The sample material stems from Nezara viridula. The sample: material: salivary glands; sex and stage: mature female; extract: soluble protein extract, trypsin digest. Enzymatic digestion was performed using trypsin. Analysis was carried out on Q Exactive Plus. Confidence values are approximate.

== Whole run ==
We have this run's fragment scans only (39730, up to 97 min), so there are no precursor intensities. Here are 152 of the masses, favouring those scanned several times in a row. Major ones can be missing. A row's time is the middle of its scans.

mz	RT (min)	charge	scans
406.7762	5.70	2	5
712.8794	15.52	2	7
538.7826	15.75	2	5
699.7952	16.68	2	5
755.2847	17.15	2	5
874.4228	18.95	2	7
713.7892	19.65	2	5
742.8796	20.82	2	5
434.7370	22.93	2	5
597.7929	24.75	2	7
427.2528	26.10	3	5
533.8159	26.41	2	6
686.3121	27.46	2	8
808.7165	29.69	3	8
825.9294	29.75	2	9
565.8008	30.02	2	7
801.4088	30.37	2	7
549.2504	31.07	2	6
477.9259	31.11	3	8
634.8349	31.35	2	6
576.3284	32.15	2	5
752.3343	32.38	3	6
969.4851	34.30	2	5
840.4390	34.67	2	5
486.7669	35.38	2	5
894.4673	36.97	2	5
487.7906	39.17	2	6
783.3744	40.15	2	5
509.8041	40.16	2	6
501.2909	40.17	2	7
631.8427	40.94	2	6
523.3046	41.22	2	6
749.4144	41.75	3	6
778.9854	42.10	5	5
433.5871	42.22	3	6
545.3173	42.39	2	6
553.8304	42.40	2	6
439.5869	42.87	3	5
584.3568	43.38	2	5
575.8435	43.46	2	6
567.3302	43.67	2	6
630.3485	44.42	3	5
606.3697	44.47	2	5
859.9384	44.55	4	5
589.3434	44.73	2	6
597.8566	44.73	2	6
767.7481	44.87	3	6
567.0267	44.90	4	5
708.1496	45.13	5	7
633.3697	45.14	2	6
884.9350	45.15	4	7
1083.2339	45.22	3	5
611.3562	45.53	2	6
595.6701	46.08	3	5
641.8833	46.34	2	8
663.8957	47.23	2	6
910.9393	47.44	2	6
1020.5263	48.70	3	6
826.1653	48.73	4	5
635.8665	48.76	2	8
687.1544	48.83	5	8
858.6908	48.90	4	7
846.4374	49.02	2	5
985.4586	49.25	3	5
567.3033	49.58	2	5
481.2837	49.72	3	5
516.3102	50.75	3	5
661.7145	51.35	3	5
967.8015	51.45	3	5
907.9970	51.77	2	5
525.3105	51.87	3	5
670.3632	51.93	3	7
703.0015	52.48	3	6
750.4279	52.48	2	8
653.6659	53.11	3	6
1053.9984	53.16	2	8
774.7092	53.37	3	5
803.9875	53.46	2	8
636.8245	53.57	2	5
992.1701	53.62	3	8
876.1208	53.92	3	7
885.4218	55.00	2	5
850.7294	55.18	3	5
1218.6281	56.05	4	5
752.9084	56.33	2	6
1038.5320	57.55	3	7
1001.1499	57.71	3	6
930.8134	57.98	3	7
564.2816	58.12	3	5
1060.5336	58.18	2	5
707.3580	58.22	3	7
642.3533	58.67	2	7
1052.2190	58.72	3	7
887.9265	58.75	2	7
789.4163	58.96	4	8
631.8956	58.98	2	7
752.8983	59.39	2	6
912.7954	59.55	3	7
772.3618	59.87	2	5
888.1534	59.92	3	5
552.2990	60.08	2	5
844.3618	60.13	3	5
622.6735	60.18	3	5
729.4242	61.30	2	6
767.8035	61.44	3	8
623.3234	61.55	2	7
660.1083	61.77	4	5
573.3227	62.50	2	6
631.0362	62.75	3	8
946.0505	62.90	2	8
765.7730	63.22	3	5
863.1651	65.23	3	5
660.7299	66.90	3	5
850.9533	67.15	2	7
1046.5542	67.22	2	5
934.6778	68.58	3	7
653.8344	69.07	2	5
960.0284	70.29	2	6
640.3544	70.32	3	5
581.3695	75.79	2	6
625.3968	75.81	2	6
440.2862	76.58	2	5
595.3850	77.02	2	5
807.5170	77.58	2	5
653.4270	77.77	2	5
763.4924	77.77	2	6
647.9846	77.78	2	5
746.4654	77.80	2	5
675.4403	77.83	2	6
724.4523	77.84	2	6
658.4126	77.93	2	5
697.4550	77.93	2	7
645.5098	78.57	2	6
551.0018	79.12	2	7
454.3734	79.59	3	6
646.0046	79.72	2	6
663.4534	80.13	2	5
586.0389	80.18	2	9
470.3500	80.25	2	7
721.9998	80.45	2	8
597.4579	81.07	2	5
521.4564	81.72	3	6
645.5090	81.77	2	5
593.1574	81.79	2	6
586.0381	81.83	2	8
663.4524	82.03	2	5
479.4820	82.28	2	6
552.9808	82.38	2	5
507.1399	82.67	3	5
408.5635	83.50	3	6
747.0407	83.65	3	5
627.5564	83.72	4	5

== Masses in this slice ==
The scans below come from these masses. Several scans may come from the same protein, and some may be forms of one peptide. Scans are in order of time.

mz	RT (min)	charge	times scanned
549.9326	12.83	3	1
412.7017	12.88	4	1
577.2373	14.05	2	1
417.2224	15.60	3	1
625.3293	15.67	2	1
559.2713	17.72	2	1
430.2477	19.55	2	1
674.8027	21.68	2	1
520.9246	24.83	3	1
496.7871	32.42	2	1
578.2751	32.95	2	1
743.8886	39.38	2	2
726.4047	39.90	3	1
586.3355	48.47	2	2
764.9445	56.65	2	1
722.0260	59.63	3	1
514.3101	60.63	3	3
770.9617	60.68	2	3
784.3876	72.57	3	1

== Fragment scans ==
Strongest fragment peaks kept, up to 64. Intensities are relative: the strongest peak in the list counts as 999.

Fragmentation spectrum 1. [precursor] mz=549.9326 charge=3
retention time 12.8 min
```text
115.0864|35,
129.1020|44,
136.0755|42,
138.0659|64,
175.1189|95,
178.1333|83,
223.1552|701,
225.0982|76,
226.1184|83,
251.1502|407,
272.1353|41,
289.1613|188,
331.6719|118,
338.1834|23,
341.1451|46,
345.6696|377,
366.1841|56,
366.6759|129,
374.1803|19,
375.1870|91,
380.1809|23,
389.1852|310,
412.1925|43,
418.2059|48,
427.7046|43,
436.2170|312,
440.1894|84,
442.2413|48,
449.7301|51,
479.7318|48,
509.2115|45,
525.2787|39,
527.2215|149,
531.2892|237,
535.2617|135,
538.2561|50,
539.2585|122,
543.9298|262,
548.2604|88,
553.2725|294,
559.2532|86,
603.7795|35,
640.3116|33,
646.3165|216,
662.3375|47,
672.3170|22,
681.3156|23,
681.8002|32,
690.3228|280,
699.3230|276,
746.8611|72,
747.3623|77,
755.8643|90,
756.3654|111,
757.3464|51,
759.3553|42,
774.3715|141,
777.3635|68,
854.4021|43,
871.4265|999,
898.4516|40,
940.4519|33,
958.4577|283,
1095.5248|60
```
Fragment ions:
| m/z | ion |
|---|---|
| 175.1189 | y1 |
| 223.1552 | a2 |
| 225.0982 | internal HS |
| 226.1184 | internal PQ |
| 251.1502 | b2 |
| 272.1353 | y2-NH3 |
| 289.1613 | y2 |
| 338.1834 | b3 |
| 341.1451 | internal PQD |
| 345.6696 | b6++ |
| 380.1809 | b7-H2O++ |
| 389.1852 | b7++ |
| 418.2059 | y3 |
| 427.7046 | y7-NH3++ |
| 436.2170 | y7++ |
| 440.1894 | internal SSQH |
| 479.7318 | y8++ |
| 525.2787 | a5 |
| 531.2892 | y4 |
| 535.2617 | b5-H2O |
| 539.2585 | y9-H2O++ |
| 543.9298 | parent-H2O+++ |
| 548.2604 | y9++ |
| 553.2725 | b5 |
| 559.2532 | b10++ |
| 603.7795 | y10-NH3++ |
| 646.3165 | y5 |
| 672.3170 | b6-H2O |
| 699.3230 | y12++ |
| 746.8611 | y13-H2O++ |
| 747.3623 | y13-H2O++ 13C |
| 755.8643 | y13++ |
| 756.3654 | y6-H2O |
| 757.3464 | y6-NH3 |
| 759.3553 | b7-H2O |
| 774.3715 | y6 |
| 777.3635 | b7 |
| 854.4021 | y7-NH3 |
| 871.4265 | y7 |
| 940.4519 | y8-H2O |
| 958.4577 | y8 |
| 1095.5248 | y9 |
Rank 1: HISSQHSPQDLENR
P(correct): 99%
Protein: Protein phosphatase PP2A regulatory subunit A (NEZAVI_LOCUS15418, A0A9P0HTL4)

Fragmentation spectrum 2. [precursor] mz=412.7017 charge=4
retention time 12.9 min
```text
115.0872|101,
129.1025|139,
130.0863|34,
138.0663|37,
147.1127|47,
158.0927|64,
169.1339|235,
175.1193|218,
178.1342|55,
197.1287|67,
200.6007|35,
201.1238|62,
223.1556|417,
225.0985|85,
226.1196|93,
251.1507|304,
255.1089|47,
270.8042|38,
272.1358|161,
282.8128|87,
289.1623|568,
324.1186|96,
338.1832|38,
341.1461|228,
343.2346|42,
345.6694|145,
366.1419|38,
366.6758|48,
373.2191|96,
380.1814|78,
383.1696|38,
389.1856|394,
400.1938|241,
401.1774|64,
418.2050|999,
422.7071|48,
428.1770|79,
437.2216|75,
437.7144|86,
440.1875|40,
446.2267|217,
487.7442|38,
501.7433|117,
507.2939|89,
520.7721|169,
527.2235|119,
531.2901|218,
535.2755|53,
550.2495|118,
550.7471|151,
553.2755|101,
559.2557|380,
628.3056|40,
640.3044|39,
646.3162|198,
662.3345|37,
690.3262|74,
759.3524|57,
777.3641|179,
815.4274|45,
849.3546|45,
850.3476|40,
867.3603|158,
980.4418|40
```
Same neutral mass as scan 1, in a different charge state and at about the same time. The peaks in common include that scan's b7, b7++, b10++, y1, y2, y3, y4 and y5.
Fragment ions:
| m/z | ion |
|---|---|
| 158.0927 | y1-NH3 |
| 175.1193 | y1 |
| 200.6007 | y3-H2O++ |
| 201.1238 | internal IS |
| 223.1556 | a2 |
| 225.0985 | internal HS |
| 226.1196 | internal PQ |
| 251.1507 | b2 |
| 272.1358 | y2-NH3 |
| 289.1623 | y2 |
| 338.1832 | b3 |
| 341.1461 | internal PQD |
| 345.6694 | b6++ |
| 380.1814 | b7-H2O++ |
| 389.1856 | b7++ |
| 400.1938 | y3-H2O |
| 401.1774 | y3-NH3 |
| 418.2050 | y3 |
| 428.1770 | internal SPQD |
| 437.7144 | b8++ |
| 440.1875 | internal SSQH |
| 501.7433 | b9++ |
| 531.2901 | y4 |
| 550.2495 | b10-H2O++ |
| 550.7471 | b10-NH3++ |
| 553.2755 | b5 |
| 559.2557 | b10++ |
| 628.3056 | y5-H2O |
| 646.3162 | y5 |
| 662.3345 | a6 |
| 690.3262 | b6 |
| 759.3524 | b7-H2O |
| 777.3641 | b7 |
Rank 1: HISSQHSPQDLENR
P(correct): 99%
Protein: Protein phosphatase PP2A regulatory subunit A (NEZAVI_LOCUS15418, A0A9P0HTL4)

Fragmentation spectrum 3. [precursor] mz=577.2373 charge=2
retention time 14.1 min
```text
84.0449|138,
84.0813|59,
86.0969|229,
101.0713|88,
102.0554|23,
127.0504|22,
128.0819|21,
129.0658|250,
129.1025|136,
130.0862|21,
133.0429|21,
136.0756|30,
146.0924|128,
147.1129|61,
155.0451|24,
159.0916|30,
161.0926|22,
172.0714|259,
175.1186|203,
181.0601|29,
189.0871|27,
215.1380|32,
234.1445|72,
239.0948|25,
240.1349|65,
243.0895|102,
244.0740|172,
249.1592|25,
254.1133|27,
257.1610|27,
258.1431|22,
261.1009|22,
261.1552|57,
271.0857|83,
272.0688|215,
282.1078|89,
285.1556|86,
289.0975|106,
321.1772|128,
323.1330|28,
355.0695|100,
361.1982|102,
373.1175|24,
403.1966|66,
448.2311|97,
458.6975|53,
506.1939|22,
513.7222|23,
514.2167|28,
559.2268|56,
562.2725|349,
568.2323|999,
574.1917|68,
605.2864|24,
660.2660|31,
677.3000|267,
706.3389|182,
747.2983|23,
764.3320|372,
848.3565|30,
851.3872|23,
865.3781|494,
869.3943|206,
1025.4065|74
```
Fragment ions:
| m/z | ion |
|---|---|
| 84.0449 | imm Q-NH3 |
| 101.0713 | a1 |
| 133.0429 | imm C(cam) |
| 159.0916 | imm W |
| 161.0926 | internal TS-CO |
| 175.1186 | y1 |
| 189.0871 | internal TS |
| 261.1009 | a2 |
| 271.0857 | b2-H2O |
| 272.0688 | b2-NH3 |
| 289.0975 | b2 |
| 361.1982 | y2 |
| 373.1175 | b3-NH3 |
| 448.2311 | y3 |
| 562.2725 | y4 |
| 568.2323 | parent-H2O++ |
| 574.1917 | b5-H2O |
| 660.2660 | y5-NH3 |
| 677.3000 | y5 |
| 747.2983 | y6-NH3 |
| 764.3320 | y6 |
| 848.3565 | y7-NH3 |
| 865.3781 | y7 |
| 1025.4065 | y8 |
Rank 1: QC(cam)TSDNSWR
P(correct): 99%
Protein: Protein phosphatase PP2A regulatory subunit A (NEZAVI_LOCUS15418, A0A9P0HTL4)

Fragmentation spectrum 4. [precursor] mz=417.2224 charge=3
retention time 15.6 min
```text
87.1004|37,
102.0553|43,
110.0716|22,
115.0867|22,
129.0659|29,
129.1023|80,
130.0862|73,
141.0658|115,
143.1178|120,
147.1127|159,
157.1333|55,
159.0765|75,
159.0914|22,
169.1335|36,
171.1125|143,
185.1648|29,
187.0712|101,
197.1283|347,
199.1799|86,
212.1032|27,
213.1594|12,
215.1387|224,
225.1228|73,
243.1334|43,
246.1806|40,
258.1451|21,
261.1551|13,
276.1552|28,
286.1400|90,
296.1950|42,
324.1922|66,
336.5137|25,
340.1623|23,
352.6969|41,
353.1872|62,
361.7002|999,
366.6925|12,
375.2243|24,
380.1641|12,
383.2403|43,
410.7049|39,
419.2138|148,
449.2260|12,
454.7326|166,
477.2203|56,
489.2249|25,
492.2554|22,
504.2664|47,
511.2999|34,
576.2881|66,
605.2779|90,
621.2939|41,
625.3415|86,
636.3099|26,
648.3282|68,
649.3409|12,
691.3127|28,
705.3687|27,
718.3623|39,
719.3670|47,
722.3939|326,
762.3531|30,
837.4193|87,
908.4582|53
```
Fragment ions:
| m/z | ion |
|---|---|
| 102.0553 | a1 |
| 110.0716 | imm H |
| 129.1023 | y1-H2O |
| 130.0862 | y1-NH3 |
| 143.1178 | internal VA-CO |
| 147.1127 | y1 |
| 159.0765 | internal AD-CO |
| 171.1125 | internal VA |
| 185.1648 | internal LV-CO |
| 187.0712 | internal AD |
| 212.1032 | internal PN |
| 213.1594 | internal LV |
| 215.1387 | a2 |
| 225.1228 | b2-H2O |
| 243.1334 | b2 |
| 246.1806 | y2 |
| 286.1400 | internal VAD |
| 324.1922 | b3-H2O |
| 336.5137 | y9+++ |
| 340.1623 | internal PNQ |
| 353.1872 | y6-NH3++ |
| 361.7002 | y6++ |
| 383.2403 | y3 |
| 410.7049 | y7-NH3++ |
| 419.2138 | y7++ |
| 454.7326 | y8++ |
| 477.2203 | internal PNQH |
| 504.2664 | y9++ |
| 511.2999 | y4 |
| 576.2881 | internal PNQHV |
| 625.3415 | y5 |
| 705.3687 | y6-NH3 |
| 722.3939 | y6 |
| 837.4193 | y7 |
| 908.4582 | y8 |
Rank 1: ELVADPNQHVK
P(correct): 99%
Protein: Protein phosphatase PP2A regulatory subunit A (NEZAVI_LOCUS15418, A0A9P0HTL4)

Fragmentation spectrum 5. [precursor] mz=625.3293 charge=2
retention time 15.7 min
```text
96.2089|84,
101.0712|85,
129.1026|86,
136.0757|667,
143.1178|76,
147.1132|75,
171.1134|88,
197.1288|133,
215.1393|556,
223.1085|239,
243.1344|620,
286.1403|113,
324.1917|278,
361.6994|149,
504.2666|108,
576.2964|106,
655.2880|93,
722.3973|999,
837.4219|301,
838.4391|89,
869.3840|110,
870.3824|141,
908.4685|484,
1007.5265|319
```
Same neutral mass as scan 4, in a different charge state and at about the same time. Recurring here: that scan's b2, y1, y6, y6++, y7, y8 and y9++.
Fragment ions:
| m/z | ion |
|---|---|
| 101.0712 | imm Q |
| 129.1026 | y1-H2O |
| 143.1178 | internal VA-CO |
| 147.1132 | y1 |
| 171.1134 | internal VA |
| 215.1393 | a2 |
| 243.1344 | b2 |
| 286.1403 | internal VAD |
| 324.1917 | b3-H2O |
| 361.6994 | y6++ |
| 504.2666 | y9++ |
| 722.3973 | y6 |
| 837.4219 | y7 |
| 908.4685 | y8 |
| 1007.5265 | y9 |
Rank 1: ELVADPNQHVK
P(correct): 99%
Protein: Protein phosphatase PP2A regulatory subunit A (NEZAVI_LOCUS15418, A0A9P0HTL4)

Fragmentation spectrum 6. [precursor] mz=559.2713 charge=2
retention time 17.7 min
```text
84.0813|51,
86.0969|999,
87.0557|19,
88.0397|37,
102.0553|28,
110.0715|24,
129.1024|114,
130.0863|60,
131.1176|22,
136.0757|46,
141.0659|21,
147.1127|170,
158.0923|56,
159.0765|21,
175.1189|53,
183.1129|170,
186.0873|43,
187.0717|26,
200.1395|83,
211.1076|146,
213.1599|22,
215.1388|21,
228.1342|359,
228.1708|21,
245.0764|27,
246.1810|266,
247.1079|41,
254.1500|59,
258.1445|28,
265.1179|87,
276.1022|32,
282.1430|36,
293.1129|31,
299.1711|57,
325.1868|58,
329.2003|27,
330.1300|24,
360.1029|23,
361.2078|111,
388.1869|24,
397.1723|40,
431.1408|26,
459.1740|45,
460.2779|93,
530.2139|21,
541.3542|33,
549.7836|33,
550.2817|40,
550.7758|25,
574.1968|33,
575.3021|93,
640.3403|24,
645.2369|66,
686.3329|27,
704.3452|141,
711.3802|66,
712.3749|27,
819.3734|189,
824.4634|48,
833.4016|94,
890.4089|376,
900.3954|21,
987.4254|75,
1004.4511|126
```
Fragment ions:
| m/z | ion |
|---|---|
| 84.0813 | imm K-NH3 |
| 86.0969 | imm L/I |
| 87.0557 | imm N |
| 88.0397 | imm D |
| 102.0553 | imm E |
| 129.1024 | y1-H2O |
| 130.0863 | y1-NH3 |
| 147.1127 | y1 |
| 158.0923 | internal NA-CO |
| 159.0765 | internal AD-CO |
| 186.0873 | internal NA |
| 187.0717 | internal AD |
| 200.1395 | a2 |
| 211.1076 | b2-NH3 |
| 228.1342 | b2 |
| 228.1708 | y2-H2O |
| 245.0764 | internal DE |
| 246.1810 | y2 |
| 282.1430 | b3-NH3 |
| 299.1711 | b3 |
| 330.1300 | internal DVD |
| 360.1029 | internal DED |
| 361.2078 | y3 |
| 397.1723 | b4-NH3 |
| 431.1408 | internal ADED |
| 459.1740 | internal DEDV |
| 460.2779 | y4 |
| 575.3021 | y5 |
| 686.3329 | y6-H2O |
| 704.3452 | y6 |
| 819.3734 | y7 |
| 890.4089 | y8 |
| 987.4254 | y9-NH3 |
| 1004.4511 | y9 |
Rank 1: LNADEDVDVK
P(correct): 99%
Protein: Protein phosphatase PP2A regulatory subunit A (NEZAVI_LOCUS15418, A0A9P0HTL4)

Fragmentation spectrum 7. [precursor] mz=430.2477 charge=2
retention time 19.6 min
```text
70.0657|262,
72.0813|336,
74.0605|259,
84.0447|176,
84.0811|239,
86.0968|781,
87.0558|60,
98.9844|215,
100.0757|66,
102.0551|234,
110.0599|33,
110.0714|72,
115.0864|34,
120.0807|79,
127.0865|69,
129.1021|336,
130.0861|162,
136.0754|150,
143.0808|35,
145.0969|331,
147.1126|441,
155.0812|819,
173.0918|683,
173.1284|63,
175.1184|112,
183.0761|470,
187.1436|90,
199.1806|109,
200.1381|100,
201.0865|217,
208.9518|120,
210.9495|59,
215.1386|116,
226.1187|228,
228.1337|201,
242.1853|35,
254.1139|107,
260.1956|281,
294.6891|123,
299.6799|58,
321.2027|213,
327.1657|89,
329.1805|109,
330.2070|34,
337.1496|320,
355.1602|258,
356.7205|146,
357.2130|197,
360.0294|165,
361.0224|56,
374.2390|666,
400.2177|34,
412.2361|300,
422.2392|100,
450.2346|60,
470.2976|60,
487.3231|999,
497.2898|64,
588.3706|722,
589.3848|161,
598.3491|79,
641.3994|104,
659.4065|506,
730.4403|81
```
Fragment ions:
| m/z | ion |
|---|---|
| 74.0605 | imm T |
| 84.0447 | imm E-H2O |
| 84.0811 | imm K-NH3 |
| 86.0968 | imm L/I |
| 87.0558 | imm N |
| 102.0551 | a1 |
| 115.0864 | internal AA-CO |
| 129.1021 | y1-H2O |
| 130.0861 | y1-NH3 |
| 143.0808 | internal AA |
| 147.1126 | y1 |
| 173.0918 | a2 |
| 183.0761 | b2-H2O |
| 187.1436 | internal TL-CO |
| 200.1381 | internal LN-CO |
| 201.0865 | b2 |
| 215.1386 | internal TL |
| 228.1337 | internal LN |
| 242.1853 | y2-H2O |
| 254.1139 | b3-H2O |
| 260.1956 | y2 |
| 294.6891 | y5++ |
| 321.2027 | y6-H2O++ |
| 329.1805 | internal TLN |
| 330.2070 | y6++ |
| 355.1602 | b4-H2O |
| 356.7205 | y7-H2O++ |
| 357.2130 | y3-NH3 |
| 374.2390 | y3 |
| 400.2177 | internal ATLN |
| 470.2976 | y4-NH3 |
| 487.3231 | y4 |
| 588.3706 | y5 |
| 641.3994 | y6-H2O |
| 659.4065 | y6 |
| 730.4403 | y7 |
Rank 1: EAATLNLK
P(correct): 99%
Protein: Protein phosphatase PP2A regulatory subunit A (NEZAVI_LOCUS15418, A0A9P0HTL4)

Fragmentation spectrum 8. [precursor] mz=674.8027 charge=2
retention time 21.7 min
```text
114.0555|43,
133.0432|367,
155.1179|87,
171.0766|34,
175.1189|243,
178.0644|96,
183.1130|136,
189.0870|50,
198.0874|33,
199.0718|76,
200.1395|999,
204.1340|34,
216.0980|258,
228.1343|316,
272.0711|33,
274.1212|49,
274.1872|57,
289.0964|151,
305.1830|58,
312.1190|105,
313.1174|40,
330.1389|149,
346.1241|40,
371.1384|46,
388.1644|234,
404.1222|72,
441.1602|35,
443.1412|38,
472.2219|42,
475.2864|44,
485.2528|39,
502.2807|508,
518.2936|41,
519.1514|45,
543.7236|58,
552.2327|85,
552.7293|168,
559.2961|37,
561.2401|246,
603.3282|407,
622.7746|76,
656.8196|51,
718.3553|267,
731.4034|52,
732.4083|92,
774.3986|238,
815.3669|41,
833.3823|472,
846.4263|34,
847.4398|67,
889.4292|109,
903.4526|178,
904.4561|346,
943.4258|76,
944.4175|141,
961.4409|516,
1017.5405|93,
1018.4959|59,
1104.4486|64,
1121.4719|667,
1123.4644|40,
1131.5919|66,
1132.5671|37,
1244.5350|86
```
Fragment ions:
| m/z | ion |
|---|---|
| 133.0432 | imm C(cam) |
| 175.1189 | y1 |
| 200.1395 | a2 |
| 228.1343 | b2 |
| 274.1212 | internal LC(cam) |
| 274.1872 | y2 |
| 289.0964 | internal C(cam)Q |
| 371.1384 | b3-NH3 |
| 388.1644 | b3 |
| 404.1222 | internal C(cam)QD |
| 472.2219 | y8-H2O++ |
| 485.2528 | y4-NH3 |
| 502.2807 | y4 |
| 519.1514 | internal C(cam)QDD |
| 552.2327 | y9-H2O++ |
| 552.7293 | y9-NH3++ |
| 561.2401 | y9++ |
| 603.3282 | y5 |
| 718.3553 | y6 |
| 815.3669 | y7-H2O |
| 833.3823 | y7 |
| 943.4258 | y8-H2O |
| 944.4175 | y8-NH3 |
| 961.4409 | y8 |
| 1104.4486 | y9-NH3 |
| 1121.4719 | y9 |
Rank 1: NLC(cam)QDDTPMVR
P(correct): 99%
Protein: Protein phosphatase PP2A regulatory subunit A (NEZAVI_LOCUS15418, A0A9P0HTL4)

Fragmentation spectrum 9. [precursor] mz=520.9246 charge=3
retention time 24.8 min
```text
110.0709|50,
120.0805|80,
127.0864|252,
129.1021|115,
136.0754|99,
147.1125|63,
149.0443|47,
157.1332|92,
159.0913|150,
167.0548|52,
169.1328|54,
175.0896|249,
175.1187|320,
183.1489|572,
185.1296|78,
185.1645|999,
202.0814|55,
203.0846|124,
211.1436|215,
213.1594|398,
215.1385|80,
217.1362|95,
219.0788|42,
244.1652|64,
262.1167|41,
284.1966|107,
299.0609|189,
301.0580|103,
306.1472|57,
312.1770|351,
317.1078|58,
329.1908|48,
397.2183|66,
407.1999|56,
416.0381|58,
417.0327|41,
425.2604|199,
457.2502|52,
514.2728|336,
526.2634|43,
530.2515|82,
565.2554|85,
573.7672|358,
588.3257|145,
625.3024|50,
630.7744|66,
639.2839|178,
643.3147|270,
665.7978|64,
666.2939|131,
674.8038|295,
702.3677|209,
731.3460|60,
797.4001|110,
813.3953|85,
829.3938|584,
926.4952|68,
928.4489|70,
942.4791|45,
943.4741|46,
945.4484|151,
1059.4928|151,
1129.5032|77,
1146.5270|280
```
Fragment ions:
| m/z | ion |
|---|---|
| 110.0709 | imm H |
| 136.0754 | imm Y |
| 157.1332 | internal LA-CO |
| 175.0896 | internal AM-CO |
| 175.1187 | y1 |
| 185.1296 | internal LA |
| 185.1645 | a2 |
| 202.0814 | internal SN |
| 203.0846 | internal AM |
| 213.1594 | b2 |
| 219.0788 | internal MS |
| 284.1966 | b3 |
| 312.1770 | y2 |
| 317.1078 | internal SND |
| 407.1999 | y6-NH3++ |
| 425.2604 | y3 |
| 530.2515 | y8++ |
| 565.2554 | y9-NH3++ |
| 573.7672 | y9++ |
| 588.3257 | y4 |
| 630.7744 | y10-NH3++ |
| 639.2839 | y10++ |
| 665.7978 | y11-H2O++ |
| 666.2939 | y11-NH3++ |
| 674.8038 | y11++ |
| 702.3677 | y5 |
| 813.3953 | y6-NH3 |
| 945.4484 | y7 |
| 1059.4928 | y8 |
| 1129.5032 | y9-NH3 |
| 1146.5270 | y9 |
Rank 1: VLAMSNDQNYLHR
P(correct): 99%
Protein: Protein phosphatase PP2A regulatory subunit A (NEZAVI_LOCUS15418, A0A9P0HTL4)

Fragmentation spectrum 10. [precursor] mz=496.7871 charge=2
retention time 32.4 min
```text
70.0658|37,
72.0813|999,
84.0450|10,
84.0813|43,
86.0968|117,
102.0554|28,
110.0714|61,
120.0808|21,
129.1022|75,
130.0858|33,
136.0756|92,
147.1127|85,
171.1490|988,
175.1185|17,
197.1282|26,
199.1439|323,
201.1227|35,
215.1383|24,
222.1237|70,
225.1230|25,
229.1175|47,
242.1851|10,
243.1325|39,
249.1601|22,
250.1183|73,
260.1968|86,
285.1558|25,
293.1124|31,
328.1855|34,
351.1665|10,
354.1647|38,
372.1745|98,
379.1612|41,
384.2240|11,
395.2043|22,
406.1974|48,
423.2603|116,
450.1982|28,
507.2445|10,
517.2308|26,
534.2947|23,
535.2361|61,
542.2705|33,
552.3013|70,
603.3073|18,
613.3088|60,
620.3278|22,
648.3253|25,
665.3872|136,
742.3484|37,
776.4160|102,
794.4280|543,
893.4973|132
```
Fragment ions:
| m/z | ion |
|---|---|
| 72.0813 | imm V |
| 84.0450 | imm E-H2O |
| 84.0813 | imm K-NH3 |
| 86.0968 | imm L/I |
| 102.0554 | imm E |
| 129.1022 | y1-H2O |
| 130.0858 | y1-NH3 |
| 136.0756 | imm Y |
| 147.1127 | y1 |
| 171.1490 | a2 |
| 199.1439 | b2 |
| 201.1227 | internal VE-CO |
| 215.1383 | internal EL-CO |
| 225.1230 | internal EL-H2O |
| 229.1175 | internal VE |
| 242.1851 | y2-H2O |
| 243.1325 | internal EL |
| 260.1968 | y2 |
| 293.1124 | internal EY |
| 328.1855 | b3 |
| 354.1647 | internal ELE-H2O |
| 372.1745 | internal ELE |
| 406.1974 | internal LEY |
| 423.2603 | y3 |
| 534.2947 | y4-H2O |
| 535.2361 | internal ELEY |
| 552.3013 | y4 |
| 665.3872 | y5 |
| 776.4160 | y6-H2O |
| 794.4280 | y6 |
| 893.4973 | y7 |
Rank 1: VVELEYLK
P(correct): 99%
Protein: Protein phosphatase PP2A regulatory subunit A (NEZAVI_LOCUS15418, A0A9P0HTL4)

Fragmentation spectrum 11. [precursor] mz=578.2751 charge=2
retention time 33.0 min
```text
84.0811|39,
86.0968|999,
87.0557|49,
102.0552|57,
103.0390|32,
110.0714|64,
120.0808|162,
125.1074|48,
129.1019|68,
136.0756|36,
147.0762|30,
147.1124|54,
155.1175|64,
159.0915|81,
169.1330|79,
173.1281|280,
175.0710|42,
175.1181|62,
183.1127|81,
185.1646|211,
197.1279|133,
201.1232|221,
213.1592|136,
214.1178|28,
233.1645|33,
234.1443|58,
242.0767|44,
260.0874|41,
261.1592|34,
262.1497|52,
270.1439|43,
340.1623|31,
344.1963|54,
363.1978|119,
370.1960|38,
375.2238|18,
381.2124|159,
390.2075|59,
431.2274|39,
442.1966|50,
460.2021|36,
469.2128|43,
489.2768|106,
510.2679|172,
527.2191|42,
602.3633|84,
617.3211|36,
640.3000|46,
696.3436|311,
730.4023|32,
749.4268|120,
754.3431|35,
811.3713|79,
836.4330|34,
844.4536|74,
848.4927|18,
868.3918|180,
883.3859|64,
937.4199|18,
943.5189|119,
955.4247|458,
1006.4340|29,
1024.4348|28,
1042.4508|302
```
Fragment ions:
| m/z | ion |
|---|---|
| 86.0968 | imm L/I |
| 120.0808 | imm F |
| 147.0762 | internal SS-CO |
| 159.0915 | imm W |
| 173.1281 | a2 |
| 175.0710 | internal SS |
| 175.1181 | y1 |
| 183.1127 | b2-H2O |
| 201.1232 | b2 |
| 242.0767 | internal SGD-H2O |
| 260.0874 | internal SGD |
| 262.1497 | y2 |
| 270.1439 | b3-H2O |
| 340.1623 | y5-NH3++ |
| 363.1978 | y3 |
| 442.1966 | b5-H2O |
| 460.2021 | b5 |
| 469.2128 | y8-H2O++ |
| 510.2679 | y4 |
| 696.3436 | y5 |
| 811.3713 | y6 |
| 868.3918 | y7 |
| 937.4199 | y8-H2O |
| 955.4247 | y8 |
| 1042.4508 | y9 |
Rank 1: LSSGDWFTSR
P(correct): 99%
Protein: Protein phosphatase PP2A regulatory subunit A (NEZAVI_LOCUS15418, A0A9P0HTL4)

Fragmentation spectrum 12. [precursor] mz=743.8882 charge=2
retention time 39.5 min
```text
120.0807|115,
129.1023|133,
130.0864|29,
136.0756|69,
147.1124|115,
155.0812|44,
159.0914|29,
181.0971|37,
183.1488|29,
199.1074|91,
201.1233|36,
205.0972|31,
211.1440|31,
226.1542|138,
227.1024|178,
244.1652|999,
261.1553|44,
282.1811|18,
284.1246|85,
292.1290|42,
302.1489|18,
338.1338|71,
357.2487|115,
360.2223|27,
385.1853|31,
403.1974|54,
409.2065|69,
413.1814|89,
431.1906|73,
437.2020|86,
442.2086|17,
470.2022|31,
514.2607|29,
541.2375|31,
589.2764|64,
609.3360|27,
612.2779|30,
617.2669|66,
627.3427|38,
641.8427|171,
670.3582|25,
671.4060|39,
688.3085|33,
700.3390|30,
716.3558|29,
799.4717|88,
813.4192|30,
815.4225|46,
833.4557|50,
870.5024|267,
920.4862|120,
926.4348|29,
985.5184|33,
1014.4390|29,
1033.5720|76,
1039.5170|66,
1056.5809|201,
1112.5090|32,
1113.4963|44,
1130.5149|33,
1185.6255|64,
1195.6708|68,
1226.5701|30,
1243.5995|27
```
Fragment ions:
| m/z | ion |
|---|---|
| 120.0807 | imm F |
| 129.1023 | y1-H2O |
| 130.0864 | y1-NH3 |
| 147.1124 | y1 |
| 155.0812 | internal GP |
| 159.0914 | imm W |
| 183.1488 | internal IP-CO |
| 199.1074 | internal PE-CO |
| 201.1233 | internal TV |
| 205.0972 | b2 |
| 211.1440 | internal IP |
| 226.1542 | y2-H2O |
| 227.1024 | internal PE |
| 244.1652 | y2 |
| 284.1246 | internal GPE |
| 302.1489 | b3 |
| 357.2487 | y3 |
| 403.1974 | a4 |
| 413.1814 | b4-H2O |
| 431.1906 | b4 |
| 470.2022 | internal GPEW |
| 589.2764 | a5 |
| 612.2779 | internal PEWAQ |
| 617.2669 | b5 |
| 641.8427 | y11++ |
| 670.3582 | y12++ |
| 671.4060 | y6 |
| 688.3085 | b6 |
| 799.4717 | y7 |
| 870.5024 | y8 |
| 1014.4390 | b9-NH3 |
| 1056.5809 | y9 |
| 1112.5090 | b10-H2O |
| 1113.4963 | b10-NH3 |
| 1130.5149 | b10 |
| 1185.6255 | y10 |
| 1226.5701 | b11-NH3 |
| 1243.5995 | b11 |
Rank 1: FGPEWAQNTVIPK
P(correct): 99%
Protein: Protein phosphatase PP2A regulatory subunit A (NEZAVI_LOCUS15418, A0A9P0HTL4)

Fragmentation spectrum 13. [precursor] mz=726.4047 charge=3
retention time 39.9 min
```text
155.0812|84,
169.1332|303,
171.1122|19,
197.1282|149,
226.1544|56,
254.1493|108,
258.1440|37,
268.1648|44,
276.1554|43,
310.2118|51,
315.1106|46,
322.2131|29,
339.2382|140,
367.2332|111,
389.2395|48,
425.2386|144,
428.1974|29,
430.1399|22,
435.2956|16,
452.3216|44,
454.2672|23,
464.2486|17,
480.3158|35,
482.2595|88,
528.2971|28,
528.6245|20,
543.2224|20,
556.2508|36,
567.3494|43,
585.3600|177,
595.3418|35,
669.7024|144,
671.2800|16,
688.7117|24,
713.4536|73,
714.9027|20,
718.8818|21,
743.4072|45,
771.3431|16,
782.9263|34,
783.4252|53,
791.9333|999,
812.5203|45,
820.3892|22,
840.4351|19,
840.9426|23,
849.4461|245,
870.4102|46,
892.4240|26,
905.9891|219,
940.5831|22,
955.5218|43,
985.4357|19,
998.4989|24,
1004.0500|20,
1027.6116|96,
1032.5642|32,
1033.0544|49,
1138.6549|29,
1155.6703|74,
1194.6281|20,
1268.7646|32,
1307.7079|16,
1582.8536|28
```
Fragment ions:
| m/z | ion |
|---|---|
| 155.0812 | internal GP |
| 169.1332 | internal PV-CO |
| 171.1122 | b2 |
| 197.1282 | internal PV |
| 226.1544 | internal KP |
| 254.1493 | internal GPV |
| 258.1440 | y2-H2O |
| 268.1648 | b3 |
| 276.1554 | y2 |
| 310.2118 | internal PVL |
| 315.1106 | internal PGC(cam) |
| 339.2382 | a4 |
| 367.2332 | b4 |
| 389.2395 | y3 |
| 425.2386 | internal PVLD |
| 428.1974 | internal PGC(cam)I |
| 430.1399 | internal DPGC(cam) |
| 452.3216 | a5 |
| 480.3158 | b5 |
| 556.2508 | internal PGC(cam)IQ |
| 567.3494 | y5-H2O |
| 585.3600 | y5 |
| 595.3418 | b6 |
| 669.7024 | y18+++ |
| 688.7117 | y19+++ |
| 713.4536 | y6 |
| 714.9027 | y12++ |
| 743.4072 | y13++ |
| 782.9263 | y14-H2O++ |
| 783.4252 | y14-NH3++ |
| 791.9333 | y14++ |
| 812.5203 | y7 |
| 840.4351 | y15-H2O++ |
| 840.9426 | y15-H2O++ 13C |
| 849.4461 | y15++ |
| 905.9891 | y16++ |
| 940.5831 | y8 |
| 955.5218 | y17++ |
| 1004.0500 | y18++ |
| 1027.6116 | y9 |
| 1032.5642 | y19++ |
| 1138.6549 | y10-NH3 |
| 1155.6703 | y10 |
| 1268.7646 | y11 |
| 1582.8536 | y14 |
Rank 1: IGPVLDPGC(cam)IQSQVKPVLEK
P(correct): 99%
Protein: Protein phosphatase PP2A regulatory subunit A (NEZAVI_LOCUS15418, A0A9P0HTL4)

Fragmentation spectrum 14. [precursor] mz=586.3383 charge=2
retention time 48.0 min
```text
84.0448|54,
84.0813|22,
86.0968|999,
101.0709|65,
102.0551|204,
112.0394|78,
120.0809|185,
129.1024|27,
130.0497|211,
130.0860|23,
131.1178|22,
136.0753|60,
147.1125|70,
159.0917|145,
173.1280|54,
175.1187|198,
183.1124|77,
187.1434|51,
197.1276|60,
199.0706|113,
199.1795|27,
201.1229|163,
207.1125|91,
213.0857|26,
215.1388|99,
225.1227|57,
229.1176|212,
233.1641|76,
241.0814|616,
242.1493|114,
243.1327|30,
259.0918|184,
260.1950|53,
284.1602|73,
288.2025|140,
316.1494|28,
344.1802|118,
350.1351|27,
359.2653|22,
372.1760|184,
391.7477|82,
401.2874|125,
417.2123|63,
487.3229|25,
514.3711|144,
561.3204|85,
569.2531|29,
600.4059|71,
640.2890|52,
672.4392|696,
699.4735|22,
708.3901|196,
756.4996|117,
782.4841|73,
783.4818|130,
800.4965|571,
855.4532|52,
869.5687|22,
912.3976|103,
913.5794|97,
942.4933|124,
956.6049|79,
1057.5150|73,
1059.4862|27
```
Fragment ions:
| m/z | ion |
|---|---|
| 84.0448 | imm E-H2O |
| 86.0968 | imm L/I |
| 101.0709 | imm Q |
| 102.0551 | a1 |
| 130.0497 | b1 |
| 175.1187 | y1 |
| 215.1388 | internal EL-CO |
| 225.1227 | internal EL-H2O |
| 241.0814 | b2-H2O |
| 242.1493 | internal LQ |
| 243.1327 | internal EL |
| 259.0918 | b2 |
| 288.2025 | y2 |
| 344.1802 | a3 |
| 372.1760 | b3 |
| 391.7477 | y7-H2O++ |
| 401.2874 | y3 |
| 514.3711 | y4 |
| 569.2531 | b5-H2O |
| 640.2890 | b6-H2O |
| 672.4392 | y6 |
| 782.4841 | y7-H2O |
| 800.4965 | y7 |
| 913.5794 | y8 |
Rank 1: (ac)-SELQSALLLR
P(correct): 99%
Protein: E2 ubiquitin-conjugating enzyme (NEZAVI_LOCUS4083, A0A9P0H2Z9)
Probable second peptide in the scan: LDSFFSDVLK, charge 2, m/z 585.81; its peaks: y1 147.1125, b2 229.1176, y2 260.1950, b3 316.1494, y3 359.2653, y5 561.3204, y6 708.3901, y8 942.4933, y9 1057.5150

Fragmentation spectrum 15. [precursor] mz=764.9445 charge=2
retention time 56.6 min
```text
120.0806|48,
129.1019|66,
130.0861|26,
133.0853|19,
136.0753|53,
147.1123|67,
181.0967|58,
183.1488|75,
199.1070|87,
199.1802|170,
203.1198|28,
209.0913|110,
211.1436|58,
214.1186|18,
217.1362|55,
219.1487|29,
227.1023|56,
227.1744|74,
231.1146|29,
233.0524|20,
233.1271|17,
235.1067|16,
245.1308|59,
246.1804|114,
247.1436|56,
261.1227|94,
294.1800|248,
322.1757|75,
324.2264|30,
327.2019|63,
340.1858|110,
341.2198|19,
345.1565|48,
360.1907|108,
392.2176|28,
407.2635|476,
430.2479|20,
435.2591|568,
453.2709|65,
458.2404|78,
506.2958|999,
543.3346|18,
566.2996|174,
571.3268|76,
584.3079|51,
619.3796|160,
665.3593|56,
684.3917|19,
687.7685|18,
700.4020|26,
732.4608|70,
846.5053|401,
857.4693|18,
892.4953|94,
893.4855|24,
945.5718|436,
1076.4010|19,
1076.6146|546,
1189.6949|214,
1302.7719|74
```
Fragment ions:
| m/z | ion |
|---|---|
| 129.1019 | y1-H2O |
| 130.0861 | y1-NH3 |
| 136.0753 | imm Y |
| 147.1123 | y1 |
| 183.1488 | internal PI-CO |
| 199.1070 | a2 |
| 199.1802 | internal II-CO |
| 203.1198 | internal MV-CO |
| 209.0913 | b2-H2O |
| 211.1436 | internal PI |
| 214.1186 | internal VN |
| 217.1362 | internal IM-CO |
| 227.1023 | b2 |
| 227.1744 | internal II |
| 231.1146 | internal MV |
| 233.1271 | internal PY-CO |
| 245.1308 | internal IM |
| 246.1804 | y2 |
| 261.1227 | internal PY |
| 322.1757 | b3-H2O |
| 324.2264 | internal PII |
| 327.2019 | internal VNI |
| 340.1858 | b3 |
| 341.2198 | internal NIL |
| 345.1565 | internal MVN |
| 360.1907 | internal PYV |
| 392.2176 | y3-NH3 |
| 435.2591 | b4-H2O |
| 453.2709 | b4 |
| 458.2404 | internal IMVN |
| 506.2958 | y4 |
| 566.2996 | b5-H2O |
| 584.3079 | b5 |
| 619.3796 | y5 |
| 732.4608 | y6 |
| 846.5053 | y7 |
| 892.4953 | b8-H2O |
| 893.4855 | b8-NH3 |
| 945.5718 | y8 |
| 1076.6146 | y9 |
| 1189.6949 | y10 |
| 1302.7719 | y11 |
Rank 1: EPIIMVNILPYVK
P(correct): 99%
Protein: Protein phosphatase PP2A regulatory subunit A (NEZAVI_LOCUS15418, A0A9P0HTL4)

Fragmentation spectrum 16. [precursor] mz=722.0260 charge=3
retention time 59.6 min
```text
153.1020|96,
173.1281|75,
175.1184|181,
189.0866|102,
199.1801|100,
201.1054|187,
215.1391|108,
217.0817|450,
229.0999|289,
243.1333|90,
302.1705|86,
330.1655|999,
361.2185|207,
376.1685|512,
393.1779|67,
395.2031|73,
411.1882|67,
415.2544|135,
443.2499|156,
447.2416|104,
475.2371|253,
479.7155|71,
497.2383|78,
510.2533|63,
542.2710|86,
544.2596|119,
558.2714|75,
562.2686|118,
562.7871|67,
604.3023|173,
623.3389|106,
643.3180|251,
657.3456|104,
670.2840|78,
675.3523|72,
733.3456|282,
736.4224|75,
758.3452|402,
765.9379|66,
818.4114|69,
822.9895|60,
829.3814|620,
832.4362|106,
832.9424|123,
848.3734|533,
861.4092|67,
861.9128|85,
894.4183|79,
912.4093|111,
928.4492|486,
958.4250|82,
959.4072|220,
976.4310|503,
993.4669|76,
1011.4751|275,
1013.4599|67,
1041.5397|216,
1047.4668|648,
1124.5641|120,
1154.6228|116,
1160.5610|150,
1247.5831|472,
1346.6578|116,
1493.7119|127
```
Fragment ions:
| m/z | ion |
|---|---|
| 175.1184 | y1 |
| 189.0866 | a2 |
| 201.1054 | internal PM-CO |
| 217.0817 | b2 |
| 229.0999 | internal PM |
| 302.1705 | a3 |
| 330.1655 | b3 |
| 361.2185 | y3 |
| 376.1685 | internal PMF |
| 415.2544 | a4 |
| 443.2499 | b4 |
| 475.2371 | internal PMFV |
| 479.7155 | y8-H2O++ |
| 562.2686 | internal PMFVS |
| 604.3023 | y5 |
| 675.3523 | internal PMFVSL |
| 733.3456 | y6 |
| 818.4114 | b7 |
| 848.3734 | y7 |
| 861.4092 | y15++ |
| 861.9128 | y15++ 13C |
| 958.4250 | y8-H2O |
| 959.4072 | y8-NH3 |
| 976.4310 | y8 |
| 1047.4668 | y9 |
| 1160.5610 | y10 |
| 1247.5831 | y11 |
| 1346.6578 | y12 |
| 1493.7119 | y13 |
Rank 1: TDLIPMFVSLAQDEQDSVR
P(correct): 99%
Protein: Protein phosphatase PP2A regulatory subunit A (NEZAVI_LOCUS15418, A0A9P0HTL4)
Probable second peptide in the scan: EIVC(cam)PPDTVILVADTFYGR, charge 3, m/z 722.37; its peaks: b2 243.1333, y3 395.2031, y4 542.2710, y5 643.3180, y6 758.3452, y7 829.3814, b8 912.4093, y8 928.4492, b9 1011.4751, y9 1041.5397, b10 1124.5641, y10 1154.6228

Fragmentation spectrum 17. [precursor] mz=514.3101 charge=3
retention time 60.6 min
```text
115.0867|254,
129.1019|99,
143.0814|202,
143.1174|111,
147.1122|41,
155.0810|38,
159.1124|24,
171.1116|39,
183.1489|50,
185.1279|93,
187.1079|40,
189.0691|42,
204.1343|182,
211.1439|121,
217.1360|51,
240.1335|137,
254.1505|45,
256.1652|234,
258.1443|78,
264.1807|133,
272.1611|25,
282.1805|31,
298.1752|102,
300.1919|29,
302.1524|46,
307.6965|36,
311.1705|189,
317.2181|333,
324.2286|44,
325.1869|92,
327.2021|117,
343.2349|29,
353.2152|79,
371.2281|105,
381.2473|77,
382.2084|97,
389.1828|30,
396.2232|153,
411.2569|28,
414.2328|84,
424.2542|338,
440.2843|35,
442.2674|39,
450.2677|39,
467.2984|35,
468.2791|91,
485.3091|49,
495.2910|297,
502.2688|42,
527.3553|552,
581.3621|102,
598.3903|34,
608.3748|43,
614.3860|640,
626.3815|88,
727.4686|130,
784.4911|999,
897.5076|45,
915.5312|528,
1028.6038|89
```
Fragment ions:
| m/z | ion |
|---|---|
| 115.0867 | a2 |
| 129.1019 | y1-H2O |
| 143.0814 | b2 |
| 143.1174 | internal GL-CO |
| 147.1122 | y1 |
| 159.1124 | y3++ |
| 171.1116 | internal GL |
| 183.1489 | internal PI-CO |
| 185.1279 | internal AL |
| 187.1079 | y2-NH3 |
| 189.0691 | internal MG |
| 204.1343 | y2 |
| 211.1439 | internal PI |
| 240.1335 | internal ASV-H2O |
| 254.1505 | internal LAS-H2O |
| 256.1652 | b3 |
| 258.1443 | internal ASV |
| 264.1807 | y5++ |
| 272.1611 | internal LAS |
| 298.1752 | internal LSP |
| 300.1919 | y3-NH3 |
| 302.1524 | internal IMG |
| 307.6965 | y6++ |
| 317.2181 | y3 |
| 324.2286 | internal PIL |
| 327.2021 | b4 |
| 371.2281 | internal LASV |
| 381.2473 | internal PILG |
| 389.1828 | internal MGLS |
| 396.2232 | b5-H2O |
| 411.2569 | internal LSPI |
| 414.2328 | b5 |
| 495.2910 | b6-H2O |
| 527.3553 | y5 |
| 598.3903 | a7 |
| 608.3748 | b7-H2O |
| 614.3860 | y6 |
| 626.3815 | b7 |
| 727.4686 | y7 |
| 784.4911 | y8 |
| 915.5312 | y9 |
Rank 1: AALASVIMGLSPILGK
P(correct): 99%
Protein: Protein phosphatase PP2A regulatory subunit A (NEZAVI_LOCUS15418, A0A9P0HTL4)

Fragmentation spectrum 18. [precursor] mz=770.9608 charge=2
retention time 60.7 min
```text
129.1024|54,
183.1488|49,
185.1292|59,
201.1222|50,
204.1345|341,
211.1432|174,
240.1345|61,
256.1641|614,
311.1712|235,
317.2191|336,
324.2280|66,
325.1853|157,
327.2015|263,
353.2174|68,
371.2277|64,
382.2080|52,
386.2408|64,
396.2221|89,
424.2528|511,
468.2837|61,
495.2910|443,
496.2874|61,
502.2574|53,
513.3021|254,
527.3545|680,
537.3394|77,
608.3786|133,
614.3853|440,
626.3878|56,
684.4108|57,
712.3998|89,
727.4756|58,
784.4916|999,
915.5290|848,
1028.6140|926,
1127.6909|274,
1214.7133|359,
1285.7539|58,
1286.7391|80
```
The same neutral mass as scan 17, at another charge and at about the same time. The peaks in common include that scan's b7, y2, y3, y5, y6, y7, y8 and y9.
Fragment ions:
| m/z | ion |
|---|---|
| 129.1024 | y1-H2O |
| 183.1488 | internal PI-CO |
| 185.1292 | internal AL |
| 201.1222 | internal LS |
| 204.1345 | y2 |
| 211.1432 | internal PI |
| 256.1641 | b3 |
| 317.2191 | y3 |
| 324.2280 | internal PIL |
| 327.2015 | b4 |
| 371.2277 | internal LASV |
| 396.2221 | b5-H2O |
| 495.2910 | b6-H2O |
| 513.3021 | b6 |
| 527.3545 | y5 |
| 608.3786 | b7-H2O |
| 614.3853 | y6 |
| 626.3878 | b7 |
| 727.4756 | y7 |
| 784.4916 | y8 |
| 915.5290 | y9 |
| 1028.6140 | y10 |
| 1127.6909 | y11 |
| 1214.7133 | y12 |
| 1285.7539 | y13 |
Rank 1: AALASVIMGLSPILGK
P(correct): 99%
Protein: Protein phosphatase PP2A regulatory subunit A (NEZAVI_LOCUS15418, A0A9P0HTL4)

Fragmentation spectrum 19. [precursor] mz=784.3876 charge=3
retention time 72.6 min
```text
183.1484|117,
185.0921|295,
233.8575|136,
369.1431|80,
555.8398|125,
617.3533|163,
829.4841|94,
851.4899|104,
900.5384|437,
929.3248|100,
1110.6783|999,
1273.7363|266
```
Fragment ions:
| m/z | ion |
|---|---|
| 185.0921 | b2 |
| 369.1431 | b4-H2O |
| 555.8398 | y10++ |
| 617.3533 | y5 |
| 900.5384 | y8 |
| 1110.6783 | y10 |
| 1273.7363 | y11 |
Rank 1: (ac)-AASDSSSDDSLYPIAVLIDELK
P(correct): 60%
Protein: Protein phosphatase PP2A regulatory subunit A (NEZAVI_LOCUS15418, A0A9P0HTL4), if the peptide is right

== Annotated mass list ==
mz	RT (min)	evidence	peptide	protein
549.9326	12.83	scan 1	HISSQHSPQDLENR	Protein phosphatase PP2A regulatory subunit A (A0A9P0HTL4)
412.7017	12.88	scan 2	HISSQHSPQDLENR	Protein phosphatase PP2A regulatory subunit A (A0A9P0HTL4)
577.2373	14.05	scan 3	QC(cam)TSDNSWR	Protein phosphatase PP2A regulatory subunit A (A0A9P0HTL4)
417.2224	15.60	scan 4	ELVADPNQHVK	Protein phosphatase PP2A regulatory subunit A (A0A9P0HTL4)
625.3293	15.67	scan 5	ELVADPNQHVK	Protein phosphatase PP2A regulatory subunit A (A0A9P0HTL4)
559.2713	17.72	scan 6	LNADEDVDVK	Protein phosphatase PP2A regulatory subunit A (A0A9P0HTL4)
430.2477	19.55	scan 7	EAATLNLK	Protein phosphatase PP2A regulatory subunit A (A0A9P0HTL4)
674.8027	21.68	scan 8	NLC(cam)QDDTPMVR	Protein phosphatase PP2A regulatory subunit A (A0A9P0HTL4)
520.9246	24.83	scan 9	VLAMSNDQNYLHR	Protein phosphatase PP2A regulatory subunit A (A0A9P0HTL4)
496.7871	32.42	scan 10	VVELEYLK	Protein phosphatase PP2A regulatory subunit A (A0A9P0HTL4)
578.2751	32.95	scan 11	LSSGDWFTSR	Protein phosphatase PP2A regulatory subunit A (A0A9P0HTL4)
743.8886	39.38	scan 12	FGPEWAQNTVIPK	Protein phosphatase PP2A regulatory subunit A (A0A9P0HTL4)
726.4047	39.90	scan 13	IGPVLDPGC(cam)IQSQVKPVLEK	Protein phosphatase PP2A regulatory subunit A (A0A9P0HTL4)
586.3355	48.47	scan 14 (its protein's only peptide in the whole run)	(ac)-SELQSALLLR	E2 ubiquitin-conjugating enzyme (A0A9P0H2Z9) (rests on one peptide)
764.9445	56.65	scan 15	EPIIMVNILPYVK	Protein phosphatase PP2A regulatory subunit A (A0A9P0HTL4)
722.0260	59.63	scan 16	TDLIPMFVSLAQDEQDSVR	Protein phosphatase PP2A regulatory subunit A (A0A9P0HTL4)
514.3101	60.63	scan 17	AALASVIMGLSPILGK	Protein phosphatase PP2A regulatory subunit A (A0A9P0HTL4)
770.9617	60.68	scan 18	AALASVIMGLSPILGK	Protein phosphatase PP2A regulatory subunit A (A0A9P0HTL4)
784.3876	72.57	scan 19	(ac)-AASDSSSDDSLYPIAVLIDELK (uncertain)	Protein phosphatase PP2A regulatory subunit A (A0A9P0HTL4), if the peptide is right

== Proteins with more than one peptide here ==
- Scans 1, 2, 3, 4, 5, 6, 7, 8, 9, 10, 11, 12, 13, 15, 16, 17 and 18: 14 peptides of Protein phosphatase PP2A regulatory subunit A (NEZAVI_LOCUS15418, A0A9P0HTL4). These scans cover residues 116-129, 137-146, 174-184, 197-223, 252-260, 321-360, 462-469, 475-500 and 549-578 of its 659 residues. Scan 19 may belong here too.